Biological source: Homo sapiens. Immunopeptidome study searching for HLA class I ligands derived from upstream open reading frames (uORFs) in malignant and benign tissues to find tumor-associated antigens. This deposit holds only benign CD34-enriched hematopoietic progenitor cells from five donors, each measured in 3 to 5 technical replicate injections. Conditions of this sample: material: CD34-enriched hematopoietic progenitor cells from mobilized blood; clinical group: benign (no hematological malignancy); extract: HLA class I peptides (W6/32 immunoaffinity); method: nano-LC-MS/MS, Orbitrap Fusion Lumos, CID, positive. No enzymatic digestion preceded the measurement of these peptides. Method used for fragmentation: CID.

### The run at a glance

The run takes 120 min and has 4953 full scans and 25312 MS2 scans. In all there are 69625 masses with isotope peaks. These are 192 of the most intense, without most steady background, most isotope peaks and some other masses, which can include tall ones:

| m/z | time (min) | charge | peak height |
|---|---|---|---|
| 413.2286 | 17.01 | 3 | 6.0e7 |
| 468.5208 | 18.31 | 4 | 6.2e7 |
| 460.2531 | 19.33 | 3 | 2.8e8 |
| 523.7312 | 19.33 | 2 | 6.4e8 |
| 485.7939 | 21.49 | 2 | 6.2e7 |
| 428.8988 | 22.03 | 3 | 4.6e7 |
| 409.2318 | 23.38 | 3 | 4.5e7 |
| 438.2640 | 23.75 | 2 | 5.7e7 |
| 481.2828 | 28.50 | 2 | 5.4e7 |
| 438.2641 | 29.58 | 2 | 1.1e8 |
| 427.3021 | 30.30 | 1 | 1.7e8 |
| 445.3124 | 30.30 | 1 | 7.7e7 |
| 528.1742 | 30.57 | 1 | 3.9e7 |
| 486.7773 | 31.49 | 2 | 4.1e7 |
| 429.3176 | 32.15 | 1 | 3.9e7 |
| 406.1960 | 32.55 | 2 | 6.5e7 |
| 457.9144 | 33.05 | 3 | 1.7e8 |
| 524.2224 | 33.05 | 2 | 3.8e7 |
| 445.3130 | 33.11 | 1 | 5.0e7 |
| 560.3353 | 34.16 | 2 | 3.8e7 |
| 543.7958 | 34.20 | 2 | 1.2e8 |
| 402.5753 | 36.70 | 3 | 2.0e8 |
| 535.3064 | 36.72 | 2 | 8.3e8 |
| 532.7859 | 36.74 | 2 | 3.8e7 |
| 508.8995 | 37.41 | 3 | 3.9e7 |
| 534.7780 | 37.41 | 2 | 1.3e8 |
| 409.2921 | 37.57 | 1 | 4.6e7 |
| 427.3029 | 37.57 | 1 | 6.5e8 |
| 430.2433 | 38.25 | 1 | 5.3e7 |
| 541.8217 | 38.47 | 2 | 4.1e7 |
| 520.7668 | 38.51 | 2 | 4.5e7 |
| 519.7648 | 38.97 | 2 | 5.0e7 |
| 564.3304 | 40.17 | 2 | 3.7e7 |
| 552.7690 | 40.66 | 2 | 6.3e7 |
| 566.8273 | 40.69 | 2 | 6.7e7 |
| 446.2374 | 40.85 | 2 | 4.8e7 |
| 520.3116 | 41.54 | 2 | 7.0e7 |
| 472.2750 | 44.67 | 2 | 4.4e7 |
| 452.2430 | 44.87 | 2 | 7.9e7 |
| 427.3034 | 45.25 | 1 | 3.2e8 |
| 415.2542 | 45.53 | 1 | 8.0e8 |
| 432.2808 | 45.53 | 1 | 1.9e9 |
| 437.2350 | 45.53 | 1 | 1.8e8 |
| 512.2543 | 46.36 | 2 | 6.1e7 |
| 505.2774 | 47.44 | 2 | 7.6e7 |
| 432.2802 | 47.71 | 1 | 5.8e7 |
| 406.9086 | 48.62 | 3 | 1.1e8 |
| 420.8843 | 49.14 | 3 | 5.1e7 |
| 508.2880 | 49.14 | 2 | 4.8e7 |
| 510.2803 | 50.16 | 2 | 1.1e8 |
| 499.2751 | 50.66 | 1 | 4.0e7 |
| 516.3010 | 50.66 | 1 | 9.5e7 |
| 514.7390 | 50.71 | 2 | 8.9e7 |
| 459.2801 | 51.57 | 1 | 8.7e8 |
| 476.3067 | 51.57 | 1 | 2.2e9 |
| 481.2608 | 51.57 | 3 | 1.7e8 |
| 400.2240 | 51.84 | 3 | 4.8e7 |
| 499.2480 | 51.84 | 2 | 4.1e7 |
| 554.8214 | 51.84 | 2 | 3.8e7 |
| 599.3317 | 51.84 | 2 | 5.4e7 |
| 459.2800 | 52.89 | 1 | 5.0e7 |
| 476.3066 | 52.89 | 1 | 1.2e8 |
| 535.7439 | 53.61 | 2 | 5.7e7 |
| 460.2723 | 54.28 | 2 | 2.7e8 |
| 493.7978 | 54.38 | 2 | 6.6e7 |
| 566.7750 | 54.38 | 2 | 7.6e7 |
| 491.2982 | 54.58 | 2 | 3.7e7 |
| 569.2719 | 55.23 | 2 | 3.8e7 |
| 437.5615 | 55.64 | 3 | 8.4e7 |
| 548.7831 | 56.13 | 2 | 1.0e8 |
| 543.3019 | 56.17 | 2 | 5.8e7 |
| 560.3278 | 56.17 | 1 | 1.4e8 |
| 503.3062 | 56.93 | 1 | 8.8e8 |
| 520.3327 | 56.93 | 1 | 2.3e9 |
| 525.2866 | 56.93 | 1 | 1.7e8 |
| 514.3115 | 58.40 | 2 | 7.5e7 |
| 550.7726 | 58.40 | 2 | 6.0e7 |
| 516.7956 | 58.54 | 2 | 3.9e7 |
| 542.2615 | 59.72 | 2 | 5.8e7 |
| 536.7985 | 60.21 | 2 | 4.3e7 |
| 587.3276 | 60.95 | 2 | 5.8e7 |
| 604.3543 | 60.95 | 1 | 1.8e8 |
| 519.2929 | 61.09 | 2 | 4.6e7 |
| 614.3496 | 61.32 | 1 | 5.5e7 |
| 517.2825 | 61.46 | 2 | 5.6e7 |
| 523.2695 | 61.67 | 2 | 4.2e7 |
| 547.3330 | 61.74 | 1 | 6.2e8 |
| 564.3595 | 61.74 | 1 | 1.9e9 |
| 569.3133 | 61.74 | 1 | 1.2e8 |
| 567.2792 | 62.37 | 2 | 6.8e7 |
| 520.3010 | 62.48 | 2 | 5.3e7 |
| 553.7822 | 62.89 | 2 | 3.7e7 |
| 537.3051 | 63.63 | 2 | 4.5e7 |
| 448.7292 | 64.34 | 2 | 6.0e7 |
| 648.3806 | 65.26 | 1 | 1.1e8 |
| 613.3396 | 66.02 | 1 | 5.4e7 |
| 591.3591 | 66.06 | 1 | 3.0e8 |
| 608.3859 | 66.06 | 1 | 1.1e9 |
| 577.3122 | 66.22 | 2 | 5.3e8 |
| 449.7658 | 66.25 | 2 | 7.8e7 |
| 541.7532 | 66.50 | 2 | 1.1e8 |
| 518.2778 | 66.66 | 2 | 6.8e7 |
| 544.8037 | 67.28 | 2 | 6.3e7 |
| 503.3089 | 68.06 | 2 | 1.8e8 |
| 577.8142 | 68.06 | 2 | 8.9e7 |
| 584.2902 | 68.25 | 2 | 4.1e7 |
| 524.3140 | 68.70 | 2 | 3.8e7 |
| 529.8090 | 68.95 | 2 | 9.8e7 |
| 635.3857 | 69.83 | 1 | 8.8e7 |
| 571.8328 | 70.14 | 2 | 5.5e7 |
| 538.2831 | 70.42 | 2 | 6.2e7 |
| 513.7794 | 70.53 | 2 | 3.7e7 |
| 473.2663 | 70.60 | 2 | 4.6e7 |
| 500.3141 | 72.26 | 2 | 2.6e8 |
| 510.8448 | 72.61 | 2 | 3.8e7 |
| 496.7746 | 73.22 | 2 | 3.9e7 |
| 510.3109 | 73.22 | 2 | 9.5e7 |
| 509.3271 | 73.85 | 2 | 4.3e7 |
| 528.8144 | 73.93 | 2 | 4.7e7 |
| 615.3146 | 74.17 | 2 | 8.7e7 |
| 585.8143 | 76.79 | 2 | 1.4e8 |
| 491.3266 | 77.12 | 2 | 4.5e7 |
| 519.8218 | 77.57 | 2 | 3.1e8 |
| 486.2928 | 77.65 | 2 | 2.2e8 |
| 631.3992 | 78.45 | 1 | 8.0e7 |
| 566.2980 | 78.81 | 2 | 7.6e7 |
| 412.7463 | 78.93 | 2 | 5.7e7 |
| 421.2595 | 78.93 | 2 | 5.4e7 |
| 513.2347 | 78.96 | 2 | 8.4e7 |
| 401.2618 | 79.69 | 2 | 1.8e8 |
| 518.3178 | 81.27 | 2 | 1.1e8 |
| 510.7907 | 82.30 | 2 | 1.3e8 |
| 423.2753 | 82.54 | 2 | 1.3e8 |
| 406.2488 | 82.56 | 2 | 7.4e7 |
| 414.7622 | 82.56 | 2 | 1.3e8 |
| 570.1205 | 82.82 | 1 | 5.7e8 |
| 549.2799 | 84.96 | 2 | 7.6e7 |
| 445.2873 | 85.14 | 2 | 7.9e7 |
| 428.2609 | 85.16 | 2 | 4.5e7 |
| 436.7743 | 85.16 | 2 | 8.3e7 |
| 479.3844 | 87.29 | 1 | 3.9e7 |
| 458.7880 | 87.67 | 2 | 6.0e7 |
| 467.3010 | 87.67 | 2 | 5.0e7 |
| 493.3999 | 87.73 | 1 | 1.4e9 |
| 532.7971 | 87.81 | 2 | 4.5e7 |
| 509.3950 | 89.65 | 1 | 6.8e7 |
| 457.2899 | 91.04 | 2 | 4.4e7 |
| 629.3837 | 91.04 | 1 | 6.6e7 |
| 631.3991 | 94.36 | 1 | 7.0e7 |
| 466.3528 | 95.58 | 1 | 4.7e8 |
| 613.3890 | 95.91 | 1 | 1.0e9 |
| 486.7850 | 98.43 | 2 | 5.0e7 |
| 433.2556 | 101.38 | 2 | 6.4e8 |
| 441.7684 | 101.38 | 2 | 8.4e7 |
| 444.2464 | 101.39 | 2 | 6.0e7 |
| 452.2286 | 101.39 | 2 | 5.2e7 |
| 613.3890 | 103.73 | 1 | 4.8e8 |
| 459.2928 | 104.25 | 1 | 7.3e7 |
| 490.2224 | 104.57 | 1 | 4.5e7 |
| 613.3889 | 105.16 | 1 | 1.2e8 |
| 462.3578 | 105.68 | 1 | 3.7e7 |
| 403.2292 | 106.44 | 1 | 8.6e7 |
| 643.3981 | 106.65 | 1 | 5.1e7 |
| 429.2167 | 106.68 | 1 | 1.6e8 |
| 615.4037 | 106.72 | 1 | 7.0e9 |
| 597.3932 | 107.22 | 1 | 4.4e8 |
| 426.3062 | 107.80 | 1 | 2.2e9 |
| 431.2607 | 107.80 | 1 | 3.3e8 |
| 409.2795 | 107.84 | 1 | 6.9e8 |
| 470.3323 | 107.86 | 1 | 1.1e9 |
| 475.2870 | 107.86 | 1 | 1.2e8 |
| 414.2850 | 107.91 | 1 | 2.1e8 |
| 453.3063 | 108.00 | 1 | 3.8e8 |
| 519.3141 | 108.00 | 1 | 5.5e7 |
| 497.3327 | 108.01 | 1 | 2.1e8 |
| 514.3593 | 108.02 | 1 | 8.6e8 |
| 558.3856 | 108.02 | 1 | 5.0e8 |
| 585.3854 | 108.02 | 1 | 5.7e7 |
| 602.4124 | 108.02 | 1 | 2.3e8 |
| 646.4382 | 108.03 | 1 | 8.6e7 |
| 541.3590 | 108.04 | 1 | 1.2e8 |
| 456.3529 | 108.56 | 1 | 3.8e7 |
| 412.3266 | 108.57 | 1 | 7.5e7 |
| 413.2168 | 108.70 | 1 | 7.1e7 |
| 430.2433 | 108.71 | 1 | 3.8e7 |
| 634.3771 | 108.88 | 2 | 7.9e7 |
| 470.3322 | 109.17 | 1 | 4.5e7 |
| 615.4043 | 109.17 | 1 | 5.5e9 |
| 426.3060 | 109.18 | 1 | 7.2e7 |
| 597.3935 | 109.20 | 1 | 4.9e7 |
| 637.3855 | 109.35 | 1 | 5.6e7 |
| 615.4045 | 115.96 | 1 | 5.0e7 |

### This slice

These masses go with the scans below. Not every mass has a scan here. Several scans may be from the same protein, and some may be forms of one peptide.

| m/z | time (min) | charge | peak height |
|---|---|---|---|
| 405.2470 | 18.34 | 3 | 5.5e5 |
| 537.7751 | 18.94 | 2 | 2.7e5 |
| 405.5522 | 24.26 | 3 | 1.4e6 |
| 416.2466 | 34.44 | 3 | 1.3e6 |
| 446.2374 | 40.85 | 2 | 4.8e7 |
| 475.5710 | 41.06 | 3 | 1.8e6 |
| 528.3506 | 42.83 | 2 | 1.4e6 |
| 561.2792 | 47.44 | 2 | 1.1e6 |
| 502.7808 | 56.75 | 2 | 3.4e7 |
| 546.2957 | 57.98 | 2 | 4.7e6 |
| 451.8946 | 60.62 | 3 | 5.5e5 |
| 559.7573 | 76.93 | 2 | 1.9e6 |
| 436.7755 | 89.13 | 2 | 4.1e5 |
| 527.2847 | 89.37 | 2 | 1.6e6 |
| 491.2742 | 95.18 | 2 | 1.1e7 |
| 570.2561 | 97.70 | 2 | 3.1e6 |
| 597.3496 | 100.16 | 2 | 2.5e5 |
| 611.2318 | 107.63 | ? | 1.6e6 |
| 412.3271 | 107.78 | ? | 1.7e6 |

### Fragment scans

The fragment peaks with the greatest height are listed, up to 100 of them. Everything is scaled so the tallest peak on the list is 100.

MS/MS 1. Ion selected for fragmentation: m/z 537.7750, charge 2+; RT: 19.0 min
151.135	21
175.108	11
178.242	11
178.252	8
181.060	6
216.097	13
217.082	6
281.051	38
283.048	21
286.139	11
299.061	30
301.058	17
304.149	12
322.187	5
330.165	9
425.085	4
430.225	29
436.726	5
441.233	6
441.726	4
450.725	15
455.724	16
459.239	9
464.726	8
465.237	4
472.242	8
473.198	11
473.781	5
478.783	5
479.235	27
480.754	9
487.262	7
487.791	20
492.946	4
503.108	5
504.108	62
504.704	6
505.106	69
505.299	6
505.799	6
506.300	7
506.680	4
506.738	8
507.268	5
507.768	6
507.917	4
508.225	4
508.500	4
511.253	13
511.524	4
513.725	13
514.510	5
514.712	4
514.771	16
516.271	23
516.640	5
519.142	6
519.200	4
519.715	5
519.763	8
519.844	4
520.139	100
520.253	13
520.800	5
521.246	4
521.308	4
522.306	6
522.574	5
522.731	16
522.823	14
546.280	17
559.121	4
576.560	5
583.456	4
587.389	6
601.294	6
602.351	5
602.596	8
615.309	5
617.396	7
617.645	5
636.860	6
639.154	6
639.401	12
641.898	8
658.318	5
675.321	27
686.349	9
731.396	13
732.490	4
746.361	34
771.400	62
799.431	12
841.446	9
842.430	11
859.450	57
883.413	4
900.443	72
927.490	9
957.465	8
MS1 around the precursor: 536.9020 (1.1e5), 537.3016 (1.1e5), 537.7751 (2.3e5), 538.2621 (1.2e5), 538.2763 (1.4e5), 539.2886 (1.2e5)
Call: SQQEKGIEGV
Confidence in the match: 0.99
Protein: ATP-binding cassette sub-family D member 3 (ABCD3, P28288)
Fragment annotation: 900.443 b8, 771.400 b7, 859.450 y8, 430.225 y8++, 479.235 b9++, 450.725 b8++, 731.396 y7, 216.097 b2, 304.149 y3, 473.198 b4, 842.430 y8-NH3, 175.108 y2, 286.139 y3-H2O, 841.446 y8-H2O, 957.465 b9, 601.294 b5, 658.318 b6, 602.351 y6, 883.413 b8-NH3

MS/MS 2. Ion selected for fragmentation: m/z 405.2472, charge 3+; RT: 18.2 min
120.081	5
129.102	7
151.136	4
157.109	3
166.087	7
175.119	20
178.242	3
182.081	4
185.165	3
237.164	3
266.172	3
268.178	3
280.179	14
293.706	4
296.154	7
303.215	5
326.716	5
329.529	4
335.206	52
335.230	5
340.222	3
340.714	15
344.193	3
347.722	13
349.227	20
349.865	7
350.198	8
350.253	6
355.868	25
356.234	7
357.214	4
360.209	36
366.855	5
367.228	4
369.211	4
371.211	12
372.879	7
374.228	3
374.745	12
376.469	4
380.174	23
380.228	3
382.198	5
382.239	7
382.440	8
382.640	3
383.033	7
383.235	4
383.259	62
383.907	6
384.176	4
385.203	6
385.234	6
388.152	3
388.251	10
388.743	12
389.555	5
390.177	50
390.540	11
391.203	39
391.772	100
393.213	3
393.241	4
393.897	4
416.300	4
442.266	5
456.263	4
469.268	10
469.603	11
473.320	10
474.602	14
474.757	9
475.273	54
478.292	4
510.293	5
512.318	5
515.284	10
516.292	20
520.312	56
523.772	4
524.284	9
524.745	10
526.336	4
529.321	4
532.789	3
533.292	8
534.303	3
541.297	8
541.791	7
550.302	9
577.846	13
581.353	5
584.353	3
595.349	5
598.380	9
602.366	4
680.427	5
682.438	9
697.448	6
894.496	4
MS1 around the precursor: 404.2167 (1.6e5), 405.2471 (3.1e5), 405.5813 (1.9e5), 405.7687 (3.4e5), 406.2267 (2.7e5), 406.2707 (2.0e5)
Call: RRLWEAVKR
Confidence in the match: 0.90
Protein: Activated CDC42 kinase 1 (TNK2, Q07912)
Fragment annotation: 520.312 b8++, 175.119 y1, 371.211 b5++, 473.320 y4, 442.266 y7-H2O++, 303.215 y2, 595.349 b4-NH3, 529.321 y8++, 894.496 b7-NH3, 456.263 b7++, 602.366 y5, 584.353 y5-H2O, 157.109 b2++, 237.164 y4++

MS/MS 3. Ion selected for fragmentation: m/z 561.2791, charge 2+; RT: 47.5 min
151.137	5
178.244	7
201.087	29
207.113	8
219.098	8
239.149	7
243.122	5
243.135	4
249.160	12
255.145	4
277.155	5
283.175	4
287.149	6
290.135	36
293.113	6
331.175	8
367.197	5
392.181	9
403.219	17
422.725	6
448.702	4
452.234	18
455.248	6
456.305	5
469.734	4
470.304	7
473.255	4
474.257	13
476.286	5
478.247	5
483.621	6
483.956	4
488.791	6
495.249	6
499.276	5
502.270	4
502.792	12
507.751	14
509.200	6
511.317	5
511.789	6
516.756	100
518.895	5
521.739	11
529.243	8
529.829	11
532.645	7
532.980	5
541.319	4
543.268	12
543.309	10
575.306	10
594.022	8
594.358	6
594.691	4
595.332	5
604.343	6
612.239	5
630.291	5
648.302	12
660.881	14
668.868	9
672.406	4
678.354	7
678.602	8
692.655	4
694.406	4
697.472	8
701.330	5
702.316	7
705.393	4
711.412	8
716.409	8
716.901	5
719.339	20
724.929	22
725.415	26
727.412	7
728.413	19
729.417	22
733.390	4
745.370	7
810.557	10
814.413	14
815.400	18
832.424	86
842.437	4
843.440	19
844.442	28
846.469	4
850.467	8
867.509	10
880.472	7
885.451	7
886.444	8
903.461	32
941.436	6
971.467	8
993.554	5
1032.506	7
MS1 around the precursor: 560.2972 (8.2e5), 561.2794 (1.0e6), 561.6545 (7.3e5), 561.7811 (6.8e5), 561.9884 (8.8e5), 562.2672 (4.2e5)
Call: AKEAM[+15.9949]TAIAEA
Confidence in the match: 0.50
Competing matches: MLSNTTAIAEA 0.40
Fragment annotation for the leading candidate: 516.756 b10++, 832.424 b8, 290.135 y3, 903.461 b9, 201.087 y2-H2O, 719.339 b7, 452.234 b9++, 815.400 b8-NH3, 403.219 y4, 507.751 b10-H2O++, 814.413 b8-H2O, 474.257 y5, 648.302 b6, 575.306 y6, 529.243 b5-H2O, 219.098 y2, 885.451 b9-H2O, 702.316 b7-NH3, 1032.506 b10, 701.330 b7-H2O, 630.291 b6-H2O

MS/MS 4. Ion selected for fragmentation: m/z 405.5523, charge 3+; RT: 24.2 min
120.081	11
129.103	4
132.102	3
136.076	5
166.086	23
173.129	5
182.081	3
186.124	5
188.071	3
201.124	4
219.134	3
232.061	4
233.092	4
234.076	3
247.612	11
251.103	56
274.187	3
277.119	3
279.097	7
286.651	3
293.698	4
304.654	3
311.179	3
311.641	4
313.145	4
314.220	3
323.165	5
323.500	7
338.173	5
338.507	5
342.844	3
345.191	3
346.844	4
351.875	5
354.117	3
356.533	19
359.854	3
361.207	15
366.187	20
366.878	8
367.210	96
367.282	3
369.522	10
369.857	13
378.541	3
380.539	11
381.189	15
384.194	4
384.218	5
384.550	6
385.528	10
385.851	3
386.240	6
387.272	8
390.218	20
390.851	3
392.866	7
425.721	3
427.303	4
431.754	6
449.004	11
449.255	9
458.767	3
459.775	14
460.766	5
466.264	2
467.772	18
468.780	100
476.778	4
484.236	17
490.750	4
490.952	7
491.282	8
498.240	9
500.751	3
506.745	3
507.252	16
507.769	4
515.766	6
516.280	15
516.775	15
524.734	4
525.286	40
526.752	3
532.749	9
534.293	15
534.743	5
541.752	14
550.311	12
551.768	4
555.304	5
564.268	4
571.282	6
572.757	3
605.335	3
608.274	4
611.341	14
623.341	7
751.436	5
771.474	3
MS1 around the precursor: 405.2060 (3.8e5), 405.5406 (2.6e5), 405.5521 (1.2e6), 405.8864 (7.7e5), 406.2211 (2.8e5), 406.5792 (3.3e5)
Call: DYGKKSKLEF
Confidence in the match: 0.99
Protein: Tubulin alpha-1A chain (TUBA1A, Q71U36) (or a close relative)
Fragment annotation: 468.780 y8++, 367.210 y9+++, 251.103 a2, 525.286 b9++, 166.086 y1, 516.775 b9-NH3++, 516.280 b9-H2O++, 459.775 y8-H2O++, 550.311 y9++, 120.081 imm. F, 623.341 y5, 279.097 b2, 431.754 y7-NH3++, 751.436 y6, 460.766 b8++, 136.076 imm. Y, 186.124 internal-GK, 314.220 internal-GKK, 605.335 y5-H2O, 277.119 y2-H2O

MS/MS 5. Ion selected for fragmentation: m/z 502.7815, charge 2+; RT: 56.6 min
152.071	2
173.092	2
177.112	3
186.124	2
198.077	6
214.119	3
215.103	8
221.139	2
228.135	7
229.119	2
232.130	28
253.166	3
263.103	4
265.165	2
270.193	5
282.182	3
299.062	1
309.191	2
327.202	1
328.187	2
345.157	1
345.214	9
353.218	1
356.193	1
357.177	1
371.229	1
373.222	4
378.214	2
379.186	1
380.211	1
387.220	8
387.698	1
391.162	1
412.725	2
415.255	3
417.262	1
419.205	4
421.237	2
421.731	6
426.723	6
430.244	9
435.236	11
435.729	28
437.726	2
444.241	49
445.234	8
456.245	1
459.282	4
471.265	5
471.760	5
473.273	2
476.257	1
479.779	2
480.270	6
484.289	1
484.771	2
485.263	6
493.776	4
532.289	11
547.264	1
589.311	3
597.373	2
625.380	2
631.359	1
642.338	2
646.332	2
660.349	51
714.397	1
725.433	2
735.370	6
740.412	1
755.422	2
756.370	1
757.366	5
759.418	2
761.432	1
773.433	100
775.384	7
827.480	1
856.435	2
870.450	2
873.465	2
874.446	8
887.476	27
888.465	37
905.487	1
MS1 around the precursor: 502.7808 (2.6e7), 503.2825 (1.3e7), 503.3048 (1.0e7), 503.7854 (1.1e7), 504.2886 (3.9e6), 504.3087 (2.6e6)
Call: LRFDGALNV
Confidence in the match: 0.99
Protein: Tubulin alpha-1A chain (TUBA1A, Q71U36) (or a close relative)
Fragment annotation: 773.433 b7, 660.349 b6, 444.241 b8++, 232.130 y2, 435.729 b8-NH3++, 887.476 b8, 532.289 b4, 435.236 b8-H2O++, 345.214 y3, 387.220 b7++, 215.103 y2-NH3, 874.446 y8-NH3, 228.135 internal-LN, 735.370 y7, 270.193 b2, 493.776 p-H2O++, 263.103 internal-FD, 419.205 internal-RFD, 253.166 b2-NH3, 589.311 b5, 214.119 y2-H2O, 642.338 b6-H2O, 378.214 b7-H2O++, 870.450 b8-NH3, 437.726 y8-NH3++, 328.187 y3-NH3, 873.465 y8-H2O, 755.422 b7-H2O, 473.273 y5, 417.262 b3, 327.202 y3-H2O, 456.245 y5-NH3, 357.177 internal-DGAL, 391.162 internal-FDGA, 356.193 internal-GALN

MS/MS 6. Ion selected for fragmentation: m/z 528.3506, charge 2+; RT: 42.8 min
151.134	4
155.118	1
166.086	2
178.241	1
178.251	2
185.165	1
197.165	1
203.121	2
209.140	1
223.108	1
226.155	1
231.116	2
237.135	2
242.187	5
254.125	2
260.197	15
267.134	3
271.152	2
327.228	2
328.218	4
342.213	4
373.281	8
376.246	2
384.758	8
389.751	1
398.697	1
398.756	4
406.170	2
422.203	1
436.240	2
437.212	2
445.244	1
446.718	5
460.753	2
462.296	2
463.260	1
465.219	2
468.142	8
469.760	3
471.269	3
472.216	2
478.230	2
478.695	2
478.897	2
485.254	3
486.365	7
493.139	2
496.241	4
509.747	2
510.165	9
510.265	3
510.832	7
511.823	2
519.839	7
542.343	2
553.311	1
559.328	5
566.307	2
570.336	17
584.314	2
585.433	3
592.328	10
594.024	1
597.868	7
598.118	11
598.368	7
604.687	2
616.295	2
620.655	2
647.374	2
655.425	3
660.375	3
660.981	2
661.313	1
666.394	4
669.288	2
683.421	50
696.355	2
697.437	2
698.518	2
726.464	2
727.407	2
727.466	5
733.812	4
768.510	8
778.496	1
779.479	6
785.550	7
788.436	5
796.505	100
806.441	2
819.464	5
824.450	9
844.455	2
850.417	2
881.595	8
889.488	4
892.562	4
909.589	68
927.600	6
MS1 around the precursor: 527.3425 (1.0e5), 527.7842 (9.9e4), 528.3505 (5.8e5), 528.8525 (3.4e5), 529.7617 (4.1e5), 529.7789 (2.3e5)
Call: NRSIVLLLK
Confidence in the match: 0.99
Protein: Calcineurin-binding protein cabin-1 (CABIN1, Q9Y6J0)
Fragment annotation: 796.505 b7, 909.589 b8, 683.421 b6, 570.336 b5, 260.197 y2, 881.595 a8, 373.281 y3, 768.510 a7, 519.839 p-NH3++, 785.550 y7, 486.365 y4, 779.479 b7-NH3, 242.187 y2-H2O, 398.756 b7++, 892.562 b8-NH3, 666.394 b6-NH3, 342.213 b6++, 585.433 y5, 655.425 a6, 471.269 b4, 698.518 y6, 271.152 b2, 542.343 a5, 254.125 b2-NH3, 389.751 b7-H2O++, 553.311 b5-NH3, 778.496 b7-H2O

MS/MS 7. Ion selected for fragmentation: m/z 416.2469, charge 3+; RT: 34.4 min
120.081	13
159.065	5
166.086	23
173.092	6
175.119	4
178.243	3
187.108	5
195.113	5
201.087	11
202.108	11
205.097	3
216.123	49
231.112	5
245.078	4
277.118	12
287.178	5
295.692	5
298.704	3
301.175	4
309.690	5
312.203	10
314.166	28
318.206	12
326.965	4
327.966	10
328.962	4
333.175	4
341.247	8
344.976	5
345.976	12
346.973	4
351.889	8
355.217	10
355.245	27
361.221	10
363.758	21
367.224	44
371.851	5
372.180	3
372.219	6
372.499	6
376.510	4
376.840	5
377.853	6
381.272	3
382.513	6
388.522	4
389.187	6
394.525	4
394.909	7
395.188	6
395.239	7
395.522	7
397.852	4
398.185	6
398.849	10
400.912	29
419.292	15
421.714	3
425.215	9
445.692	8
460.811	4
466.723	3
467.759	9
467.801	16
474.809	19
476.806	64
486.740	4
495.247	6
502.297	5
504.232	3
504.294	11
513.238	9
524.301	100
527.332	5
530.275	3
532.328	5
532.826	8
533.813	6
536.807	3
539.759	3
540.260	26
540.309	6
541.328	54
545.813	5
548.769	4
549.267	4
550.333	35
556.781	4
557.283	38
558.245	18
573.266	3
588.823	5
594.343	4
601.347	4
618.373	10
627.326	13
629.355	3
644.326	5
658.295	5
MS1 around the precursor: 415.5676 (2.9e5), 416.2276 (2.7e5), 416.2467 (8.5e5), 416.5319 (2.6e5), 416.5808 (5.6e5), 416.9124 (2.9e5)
Call: RRIIGLKDEF
Confidence in the match: 0.99
Protein: Serine/threonine-protein phosphatase 4 regulatory subunit 3B (PPP4R3B, Q5MIZ7)
Fragment annotation: 476.806 b8++, 541.328 b9++, 355.245 b6++, 166.086 y1, 467.801 b8-H2O++, 419.292 b7++, 120.081 imm. F, 277.118 y2-H2O, 545.813 y9++, 298.704 b5++, 536.807 y9-H2O++

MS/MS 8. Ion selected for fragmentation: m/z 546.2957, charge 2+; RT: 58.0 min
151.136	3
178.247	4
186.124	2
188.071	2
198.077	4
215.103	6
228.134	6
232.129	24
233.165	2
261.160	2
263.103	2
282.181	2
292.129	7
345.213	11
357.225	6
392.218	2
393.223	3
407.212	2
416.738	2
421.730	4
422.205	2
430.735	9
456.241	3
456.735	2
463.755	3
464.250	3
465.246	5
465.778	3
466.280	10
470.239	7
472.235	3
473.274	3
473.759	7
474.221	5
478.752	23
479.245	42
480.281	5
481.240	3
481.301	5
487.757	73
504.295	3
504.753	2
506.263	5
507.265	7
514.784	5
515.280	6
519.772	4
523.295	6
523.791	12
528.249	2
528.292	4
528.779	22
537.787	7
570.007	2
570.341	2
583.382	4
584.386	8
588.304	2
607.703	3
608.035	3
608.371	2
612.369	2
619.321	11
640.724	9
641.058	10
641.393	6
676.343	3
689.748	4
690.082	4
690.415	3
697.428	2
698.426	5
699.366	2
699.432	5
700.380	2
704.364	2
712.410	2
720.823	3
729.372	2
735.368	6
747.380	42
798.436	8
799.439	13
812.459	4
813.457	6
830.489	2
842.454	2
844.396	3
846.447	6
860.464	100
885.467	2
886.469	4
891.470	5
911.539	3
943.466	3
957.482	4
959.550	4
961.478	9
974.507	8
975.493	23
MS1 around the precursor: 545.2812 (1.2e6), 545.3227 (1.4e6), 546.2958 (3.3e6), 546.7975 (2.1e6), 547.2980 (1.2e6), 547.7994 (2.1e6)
Compared with scan 5, this peptide measures about 87.03 Da heavier. Recurring here: that scan's y2, y3, y5 and y7. Shifted by that mass: scan 5's b2 to 357.225 (b3 here), b3 to 504.295 (b4 here), b4 to 619.321 (b5 here), b5 to 676.343 (b6 here), b6 to 747.380 (b7 here).
Call: SLRFDGALNV
Confidence in the match: 0.99
Protein: Tubulin alpha-1A chain (TUBA1A, Q71U36) (or a close relative)
Fragment annotation: 860.464 b8, 487.757 b9++, 479.245 b9-NH3++, 747.380 b7, 232.129 y2, 478.752 b9-H2O++, 619.321 b5, 345.213 y3, 430.735 b8++, 974.507 b9, 537.787 p-NH3++, 228.134 internal-LN, 735.368 y7, 357.225 b3, 215.103 y2-NH3, 891.470 y8, 957.482 b9-NH3, 421.730 b8-H2O++, 456.241 y5-NH3, 473.274 y5, 676.343 b6, 504.295 b4, 842.454 b8-H2O, 263.103 internal-FD, 729.372 b7-H2O, 588.304 y6
Probably co-isolated: KVIEINPYL, charge 2, m/z 544.82; its peaks: 392.218 y3, 506.263 y4, 583.382 b5, 697.428 b6

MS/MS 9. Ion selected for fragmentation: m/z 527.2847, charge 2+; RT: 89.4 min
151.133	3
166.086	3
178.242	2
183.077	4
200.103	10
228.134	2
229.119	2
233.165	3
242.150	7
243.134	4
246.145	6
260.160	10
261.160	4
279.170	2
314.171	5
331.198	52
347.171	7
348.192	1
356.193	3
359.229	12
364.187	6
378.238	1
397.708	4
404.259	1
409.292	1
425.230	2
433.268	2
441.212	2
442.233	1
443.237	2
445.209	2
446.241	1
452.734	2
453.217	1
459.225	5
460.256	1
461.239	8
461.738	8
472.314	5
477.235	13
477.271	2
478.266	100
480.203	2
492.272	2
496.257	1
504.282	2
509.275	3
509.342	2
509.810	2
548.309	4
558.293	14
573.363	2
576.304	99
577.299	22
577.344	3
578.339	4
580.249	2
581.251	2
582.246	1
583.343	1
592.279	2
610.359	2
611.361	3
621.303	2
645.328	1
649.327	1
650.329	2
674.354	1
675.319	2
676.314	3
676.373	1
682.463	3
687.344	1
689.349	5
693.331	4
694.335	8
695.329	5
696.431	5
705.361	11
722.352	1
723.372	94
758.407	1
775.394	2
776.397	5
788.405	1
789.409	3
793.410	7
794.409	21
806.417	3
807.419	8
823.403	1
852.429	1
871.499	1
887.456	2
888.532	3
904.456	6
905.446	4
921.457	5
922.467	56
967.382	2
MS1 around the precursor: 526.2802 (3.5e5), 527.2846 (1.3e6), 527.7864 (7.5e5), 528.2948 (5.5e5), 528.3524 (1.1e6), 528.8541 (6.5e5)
Call: FLSEVFAQL
Confidence in the match: 0.99
Protein: Serine/threonine-protein phosphatase 4 regulatory subunit 3B (PPP4R3B, Q5MIZ7)
Fragment annotation: 478.266 y4, 576.304 b5, 723.372 b6, 922.467 b8, 331.198 y3, 794.409 b7, 558.293 b5-H2O, 477.235 b4, 705.361 b6-H2O, 200.103 internal-AQ, 260.160 y2, 461.239 y4-NH3, 347.171 internal-FAQ, 242.150 y2-H2O, 793.410 y7, 904.456 b8-H2O, 689.349 y6-NH3, 314.171 y3-NH3, 776.397 b7-H2O, 459.225 b4-H2O, 548.309 a5, 261.160 b2, 905.446 b8-NH3, 243.134 y2-NH3, 233.165 a2, 229.119 internal-EV, 775.394 y7-H2O, 460.256 y4-H2O, 446.241 internal-VFAQ, 348.192 b3
Probably co-isolated: SLMM[+15.9949]TIINL, charge 2, m/z 526.28; its peaks: 246.145 y2, 359.229 y3, 472.314 y4, 573.363 y5, 580.249 b5, 693.331 b6, 806.417 b7

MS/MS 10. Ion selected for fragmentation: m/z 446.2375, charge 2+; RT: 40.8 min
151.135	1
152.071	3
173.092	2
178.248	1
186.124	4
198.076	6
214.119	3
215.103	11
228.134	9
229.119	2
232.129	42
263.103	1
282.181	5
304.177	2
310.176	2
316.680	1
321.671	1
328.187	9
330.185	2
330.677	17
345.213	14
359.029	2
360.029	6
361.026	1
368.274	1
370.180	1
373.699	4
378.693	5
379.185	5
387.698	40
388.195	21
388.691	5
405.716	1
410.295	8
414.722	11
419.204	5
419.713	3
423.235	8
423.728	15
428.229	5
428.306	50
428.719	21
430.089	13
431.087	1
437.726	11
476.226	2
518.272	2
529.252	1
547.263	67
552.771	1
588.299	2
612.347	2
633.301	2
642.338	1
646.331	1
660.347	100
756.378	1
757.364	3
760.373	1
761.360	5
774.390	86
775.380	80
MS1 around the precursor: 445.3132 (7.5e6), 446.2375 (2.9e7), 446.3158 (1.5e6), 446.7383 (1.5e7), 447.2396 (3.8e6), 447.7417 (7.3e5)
Compared with scan 5, the neutral mass is about 113.09 Da lighter. Recurring here: scan 5's y2 and y3. Shifted by that mass: that scan's b3 to 304.177 (b2 here), b4 to 419.204 (b3 here), b5 to 476.226 (b4 here), b6 to 547.263 (b5 here), b7 to 660.347 (b6 here).
Call: RFDGALNV
Confidence in the match: 0.99
Protein: Tubulin alpha-1A chain (TUBA1A, Q71U36) (or a close relative)
Fragment annotation: 660.347 b6, 774.390 b7, 547.263 b5, 232.129 y2, 387.698 b7++, 330.677 b6++, 345.213 y3, 215.103 y2-NH3, 437.726 p-NH3++, 328.187 y3-NH3, 228.134 internal-LN, 379.185 b7-NH3++, 378.693 b7-H2O++, 419.204 b3, 214.119 y2-H2O, 757.364 b7-NH3, 304.177 b2, 476.226 b4, 588.299 y6, 321.671 b6-H2O++, 756.378 b7-H2O, 529.252 b5-H2O, 642.338 b6-H2O, 263.103 internal-FD

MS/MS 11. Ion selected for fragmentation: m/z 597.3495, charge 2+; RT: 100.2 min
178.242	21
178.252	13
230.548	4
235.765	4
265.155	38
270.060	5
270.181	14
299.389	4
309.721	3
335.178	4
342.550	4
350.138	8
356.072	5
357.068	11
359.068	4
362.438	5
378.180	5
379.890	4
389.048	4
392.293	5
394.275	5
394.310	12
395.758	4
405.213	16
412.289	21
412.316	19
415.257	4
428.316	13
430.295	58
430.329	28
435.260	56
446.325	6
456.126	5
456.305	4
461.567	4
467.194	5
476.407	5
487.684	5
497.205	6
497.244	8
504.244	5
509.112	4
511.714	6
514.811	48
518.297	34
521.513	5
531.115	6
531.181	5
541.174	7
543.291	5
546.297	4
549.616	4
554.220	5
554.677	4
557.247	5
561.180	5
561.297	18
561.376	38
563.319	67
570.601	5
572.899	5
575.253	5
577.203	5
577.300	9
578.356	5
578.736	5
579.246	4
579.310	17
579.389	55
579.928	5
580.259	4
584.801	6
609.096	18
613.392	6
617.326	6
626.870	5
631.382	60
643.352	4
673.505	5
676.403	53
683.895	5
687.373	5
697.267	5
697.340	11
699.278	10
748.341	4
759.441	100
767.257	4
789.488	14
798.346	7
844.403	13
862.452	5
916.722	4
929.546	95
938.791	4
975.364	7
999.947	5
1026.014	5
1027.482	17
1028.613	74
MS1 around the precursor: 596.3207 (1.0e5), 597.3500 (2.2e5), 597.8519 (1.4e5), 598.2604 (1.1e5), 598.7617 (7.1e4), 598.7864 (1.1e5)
Call: LYQILQGIVF
Confidence in the match: 0.99
Protein: Cyclin-dependent kinase 1 (CDK1, P06493)
Fragment annotation: 759.441 b6, 929.546 b8, 1028.613 b9, 563.319 y5, 631.382 b5, 435.260 y4, 676.403 y6, 265.155 y2, 518.297 b4, 405.213 b3, 789.488 y7, 270.181 internal-GIV, 546.297 y5-NH3

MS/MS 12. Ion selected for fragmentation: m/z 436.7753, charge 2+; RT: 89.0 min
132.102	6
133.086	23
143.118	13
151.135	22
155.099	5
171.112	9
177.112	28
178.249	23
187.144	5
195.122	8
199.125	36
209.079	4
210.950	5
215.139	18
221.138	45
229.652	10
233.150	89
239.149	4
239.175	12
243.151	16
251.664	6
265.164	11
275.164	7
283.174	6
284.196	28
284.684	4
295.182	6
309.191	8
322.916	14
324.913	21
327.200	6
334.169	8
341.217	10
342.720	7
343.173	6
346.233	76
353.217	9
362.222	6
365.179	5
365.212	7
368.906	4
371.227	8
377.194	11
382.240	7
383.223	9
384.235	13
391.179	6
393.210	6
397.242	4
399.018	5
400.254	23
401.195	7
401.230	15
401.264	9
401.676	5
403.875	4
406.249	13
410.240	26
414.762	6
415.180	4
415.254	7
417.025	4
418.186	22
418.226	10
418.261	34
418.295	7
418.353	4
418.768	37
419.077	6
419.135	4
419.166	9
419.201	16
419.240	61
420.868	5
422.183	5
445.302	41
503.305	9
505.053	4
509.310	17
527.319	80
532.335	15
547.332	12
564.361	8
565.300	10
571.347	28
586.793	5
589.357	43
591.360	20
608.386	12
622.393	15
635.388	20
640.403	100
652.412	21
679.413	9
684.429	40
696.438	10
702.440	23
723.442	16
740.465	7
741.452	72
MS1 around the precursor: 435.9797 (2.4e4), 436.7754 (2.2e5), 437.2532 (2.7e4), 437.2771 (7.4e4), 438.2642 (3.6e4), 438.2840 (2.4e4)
Call: GLLGSVLTI
Confidence in the match: 0.99
Protein: Nuclear receptor-interacting protein 1 (NRIP1, P48552)
Fragment annotation: 640.403 b7, 233.150 y2, 527.319 b6, 346.233 y3, 741.452 b8, 589.357 y6, 445.302 y4, 684.429 y7-H2O, 284.196 b3, 571.347 y6-H2O, 410.240 b5-H2O, 702.440 y7, 215.139 y2-H2O, 509.310 b6-H2O, 723.442 b8-H2O, 532.335 y5, 622.393 b7-H2O, 143.118 a2, 341.217 b4, 171.112 b2, 371.227 internal-LLGS, 132.102 y1

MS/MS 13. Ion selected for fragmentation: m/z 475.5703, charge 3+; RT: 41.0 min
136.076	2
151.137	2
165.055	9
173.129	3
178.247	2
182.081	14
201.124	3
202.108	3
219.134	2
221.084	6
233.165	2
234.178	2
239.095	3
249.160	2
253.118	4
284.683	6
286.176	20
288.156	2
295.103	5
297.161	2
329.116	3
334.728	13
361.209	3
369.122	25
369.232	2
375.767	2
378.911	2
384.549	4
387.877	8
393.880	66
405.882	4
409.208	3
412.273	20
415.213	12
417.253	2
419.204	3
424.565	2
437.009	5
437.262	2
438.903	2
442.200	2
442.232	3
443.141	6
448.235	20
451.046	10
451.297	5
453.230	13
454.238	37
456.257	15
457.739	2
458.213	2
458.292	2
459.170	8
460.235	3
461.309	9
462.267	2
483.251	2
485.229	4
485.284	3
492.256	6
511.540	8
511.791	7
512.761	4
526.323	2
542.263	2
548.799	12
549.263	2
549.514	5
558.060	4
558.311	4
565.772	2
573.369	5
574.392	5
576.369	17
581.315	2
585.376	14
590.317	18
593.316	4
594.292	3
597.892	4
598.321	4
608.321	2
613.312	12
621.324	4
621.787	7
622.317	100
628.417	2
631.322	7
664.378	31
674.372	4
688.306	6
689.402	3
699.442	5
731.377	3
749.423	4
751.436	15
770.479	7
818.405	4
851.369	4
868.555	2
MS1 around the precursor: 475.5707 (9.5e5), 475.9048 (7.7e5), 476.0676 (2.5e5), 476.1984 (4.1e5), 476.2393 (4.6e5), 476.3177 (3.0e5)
Call: ARLDHKFDLM[+15.9949]Y
Confidence in the match: 0.99
Protein: Tubulin alpha-1A chain (TUBA1A, Q71U36) (or a close relative)
Fragment annotation: 622.317 b10++, 454.238 p-CH4SO+++, 456.257 b4, 182.081 y1, 453.230 y7-CH4SO++, 548.799 b9++, 613.312 b10-H2O++, 492.256 b8++, 593.316 b5, 485.229 y7++, 361.209 b6++, 329.116 y2, 297.161 b5++, 136.076 imm. Y, 442.200 y3, 288.156 b5-H2O++, 483.251 b8-H2O++

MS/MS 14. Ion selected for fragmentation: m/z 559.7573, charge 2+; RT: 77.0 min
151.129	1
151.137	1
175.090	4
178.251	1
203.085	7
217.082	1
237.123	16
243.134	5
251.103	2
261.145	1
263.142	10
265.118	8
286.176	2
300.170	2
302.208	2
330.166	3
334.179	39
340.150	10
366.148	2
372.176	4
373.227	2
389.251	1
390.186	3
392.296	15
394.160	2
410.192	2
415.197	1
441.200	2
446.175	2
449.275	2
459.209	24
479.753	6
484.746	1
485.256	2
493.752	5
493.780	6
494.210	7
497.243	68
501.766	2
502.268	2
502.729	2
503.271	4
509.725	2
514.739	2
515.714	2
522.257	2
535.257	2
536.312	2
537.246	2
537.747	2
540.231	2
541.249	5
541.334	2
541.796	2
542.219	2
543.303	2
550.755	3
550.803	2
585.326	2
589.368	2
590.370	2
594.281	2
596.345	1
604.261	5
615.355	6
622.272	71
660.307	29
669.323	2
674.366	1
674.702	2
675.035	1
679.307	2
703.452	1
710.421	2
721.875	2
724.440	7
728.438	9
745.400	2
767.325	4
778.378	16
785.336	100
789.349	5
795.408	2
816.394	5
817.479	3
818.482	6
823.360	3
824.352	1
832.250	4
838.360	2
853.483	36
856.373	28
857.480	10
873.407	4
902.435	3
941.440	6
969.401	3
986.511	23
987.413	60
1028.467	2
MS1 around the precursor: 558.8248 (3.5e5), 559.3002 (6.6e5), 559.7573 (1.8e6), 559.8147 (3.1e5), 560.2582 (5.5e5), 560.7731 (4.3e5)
Call: SEIEYYAML
Confidence in the match: 0.99
Protein: Large ribosomal subunit protein eL30 (RPL30, P62888)
Fragment annotation: 785.336 b6, 622.272 b5, 497.243 y4, 987.413 b8, 334.179 y3, 660.307 y5, 856.373 b7, 459.209 b4, 263.142 y2, 203.085 internal-AM, 789.349 y6, 604.261 b5-H2O, 243.134 internal-EI, 175.090 internal-AM-CO, 767.325 b6-H2O, 372.176 internal-EIE, 550.755 p-H2O++, 969.401 b8-H2O, 330.166 b3, 902.435 y7, 838.360 b7-H2O, 441.200 b4-H2O, 366.148 internal-YAM, 594.281 a5, 217.082 b2
Probably co-isolated: TYEKFFGLL, charge 2, m/z 559.30; its peaks: 265.118 b2, 302.208 y3, 394.160 b3, 449.275 y4, 522.257 b4, 596.345 y5, 669.323 b5, 724.440 y6, 816.394 b6, 853.483 y7

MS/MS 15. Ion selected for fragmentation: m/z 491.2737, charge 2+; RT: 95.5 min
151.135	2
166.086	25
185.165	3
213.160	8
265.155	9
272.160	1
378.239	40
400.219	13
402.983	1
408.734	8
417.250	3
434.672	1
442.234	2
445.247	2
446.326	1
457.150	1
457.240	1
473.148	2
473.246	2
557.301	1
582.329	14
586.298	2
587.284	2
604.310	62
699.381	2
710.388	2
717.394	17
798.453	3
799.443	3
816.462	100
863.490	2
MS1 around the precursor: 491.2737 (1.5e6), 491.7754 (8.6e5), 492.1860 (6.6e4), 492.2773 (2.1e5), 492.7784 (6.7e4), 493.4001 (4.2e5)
Call: TGLQGFLVF
Confidence in the match: 0.99
Protein: Tubulin alpha-1A chain (TUBA1A, Q71U36) (or a close relative)
Fragment annotation: 816.462 b8, 604.310 b6, 378.239 y3, 166.086 y1, 717.394 b7, 582.329 y5, 400.219 b4, 265.155 y2, 213.160 internal-LV, 798.453 b8-H2O, 417.250 internal-GFLV, 185.165 internal-LV-CO, 799.443 b8-NH3, 586.298 b6-H2O, 587.284 b6-NH3, 710.388 y6, 699.381 b7-H2O, 272.160 b3, 457.240 b5

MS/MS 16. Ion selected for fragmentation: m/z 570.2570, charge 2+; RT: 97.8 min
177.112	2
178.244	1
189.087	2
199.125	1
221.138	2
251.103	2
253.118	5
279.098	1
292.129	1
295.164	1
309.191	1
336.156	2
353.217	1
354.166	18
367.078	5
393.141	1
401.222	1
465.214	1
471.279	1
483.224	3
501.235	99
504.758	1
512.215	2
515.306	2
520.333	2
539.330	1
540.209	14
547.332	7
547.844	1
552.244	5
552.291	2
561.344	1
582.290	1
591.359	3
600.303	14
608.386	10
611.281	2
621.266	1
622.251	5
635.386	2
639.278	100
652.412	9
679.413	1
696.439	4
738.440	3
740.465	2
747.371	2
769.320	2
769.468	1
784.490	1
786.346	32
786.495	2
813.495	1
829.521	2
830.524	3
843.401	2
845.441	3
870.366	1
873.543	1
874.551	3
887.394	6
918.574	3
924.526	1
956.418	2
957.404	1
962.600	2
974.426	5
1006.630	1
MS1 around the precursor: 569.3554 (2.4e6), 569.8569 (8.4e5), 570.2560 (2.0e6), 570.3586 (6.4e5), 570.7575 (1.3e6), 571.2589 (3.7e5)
Call: DYNFVFTSF
Confidence in the match: 0.99
Protein: S-adenosylmethionine decarboxylase proenzyme (AMD1, P17707)
Fragment annotation: 639.278 b5, 501.235 y4, 786.346 b6, 354.166 y3, 600.303 y5, 540.209 b4, 887.394 b7, 622.251 b5-NH3, 253.118 y2, 974.426 b8, 483.224 y4-H2O, 611.281 a5, 189.087 internal-TS, 956.418 b8-H2O, 512.215 a4, 769.320 b6-NH3, 251.103 a2, 843.401 y7-H2O, 336.156 y3-H2O, 747.371 y6, 957.404 b8-NH3, 393.141 b3, 870.366 b7-NH3, 279.098 b2, 621.266 b5-H2O, 582.290 y5-H2O

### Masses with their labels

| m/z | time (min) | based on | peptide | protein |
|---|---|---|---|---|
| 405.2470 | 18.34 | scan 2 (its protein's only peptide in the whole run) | RRLWEAVKR | TNK2 (rests on one peptide) |
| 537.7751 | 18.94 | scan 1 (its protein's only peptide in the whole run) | SQQEKGIEGV | ABCD3 (rests on one peptide) |
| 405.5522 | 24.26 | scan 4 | DYGKKSKLEF | TUBA1A (or a close relative) |
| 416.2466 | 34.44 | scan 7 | RRIIGLKDEF | PPP4R3B |
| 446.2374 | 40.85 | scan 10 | RFDGALNV | TUBA1A (or a close relative) |
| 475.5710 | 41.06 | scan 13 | ARLDHKFDLM[+15.9949]Y | TUBA1A (or a close relative) |
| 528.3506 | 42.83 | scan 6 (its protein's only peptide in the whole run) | NRSIVLLLK | CABIN1 (rests on one peptide) |
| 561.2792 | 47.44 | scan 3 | AKEAM[+15.9949]TAIAEA (uncertain) | - |
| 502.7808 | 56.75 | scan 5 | LRFDGALNV | TUBA1A (or a close relative) |
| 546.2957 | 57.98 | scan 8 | SLRFDGALNV | TUBA1A (or a close relative) |
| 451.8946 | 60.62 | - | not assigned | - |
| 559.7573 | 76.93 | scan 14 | SEIEYYAML | RPL30 |
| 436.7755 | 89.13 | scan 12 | GLLGSVLTI | NRIP1 |
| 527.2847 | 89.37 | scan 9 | FLSEVFAQL | PPP4R3B |
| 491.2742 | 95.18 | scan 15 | TGLQGFLVF | TUBA1A (or a close relative) |
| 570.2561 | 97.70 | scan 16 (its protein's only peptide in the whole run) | DYNFVFTSF | AMD1 (rests on one peptide) |
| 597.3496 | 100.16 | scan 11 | LYQILQGIVF | CDK1 |
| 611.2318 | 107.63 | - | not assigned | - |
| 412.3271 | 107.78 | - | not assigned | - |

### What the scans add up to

- Scans 4, 5, 8, 10, 13 and 15: 6 peptides of Tubulin alpha-1A chain (TUBA1A, Q71U36). These scans cover residues 130-138, 160-169, 241-250 and 389-399 of its 451 residues. Each could also come from a close relative.
- Scans 7 and 9: 2 peptides of Serine/threonine-protein phosphatase 4 regulatory subunit 3B (PPP4R3B, Q5MIZ7). These scans cover residues 312-320 and 595-604 of its 849 residues.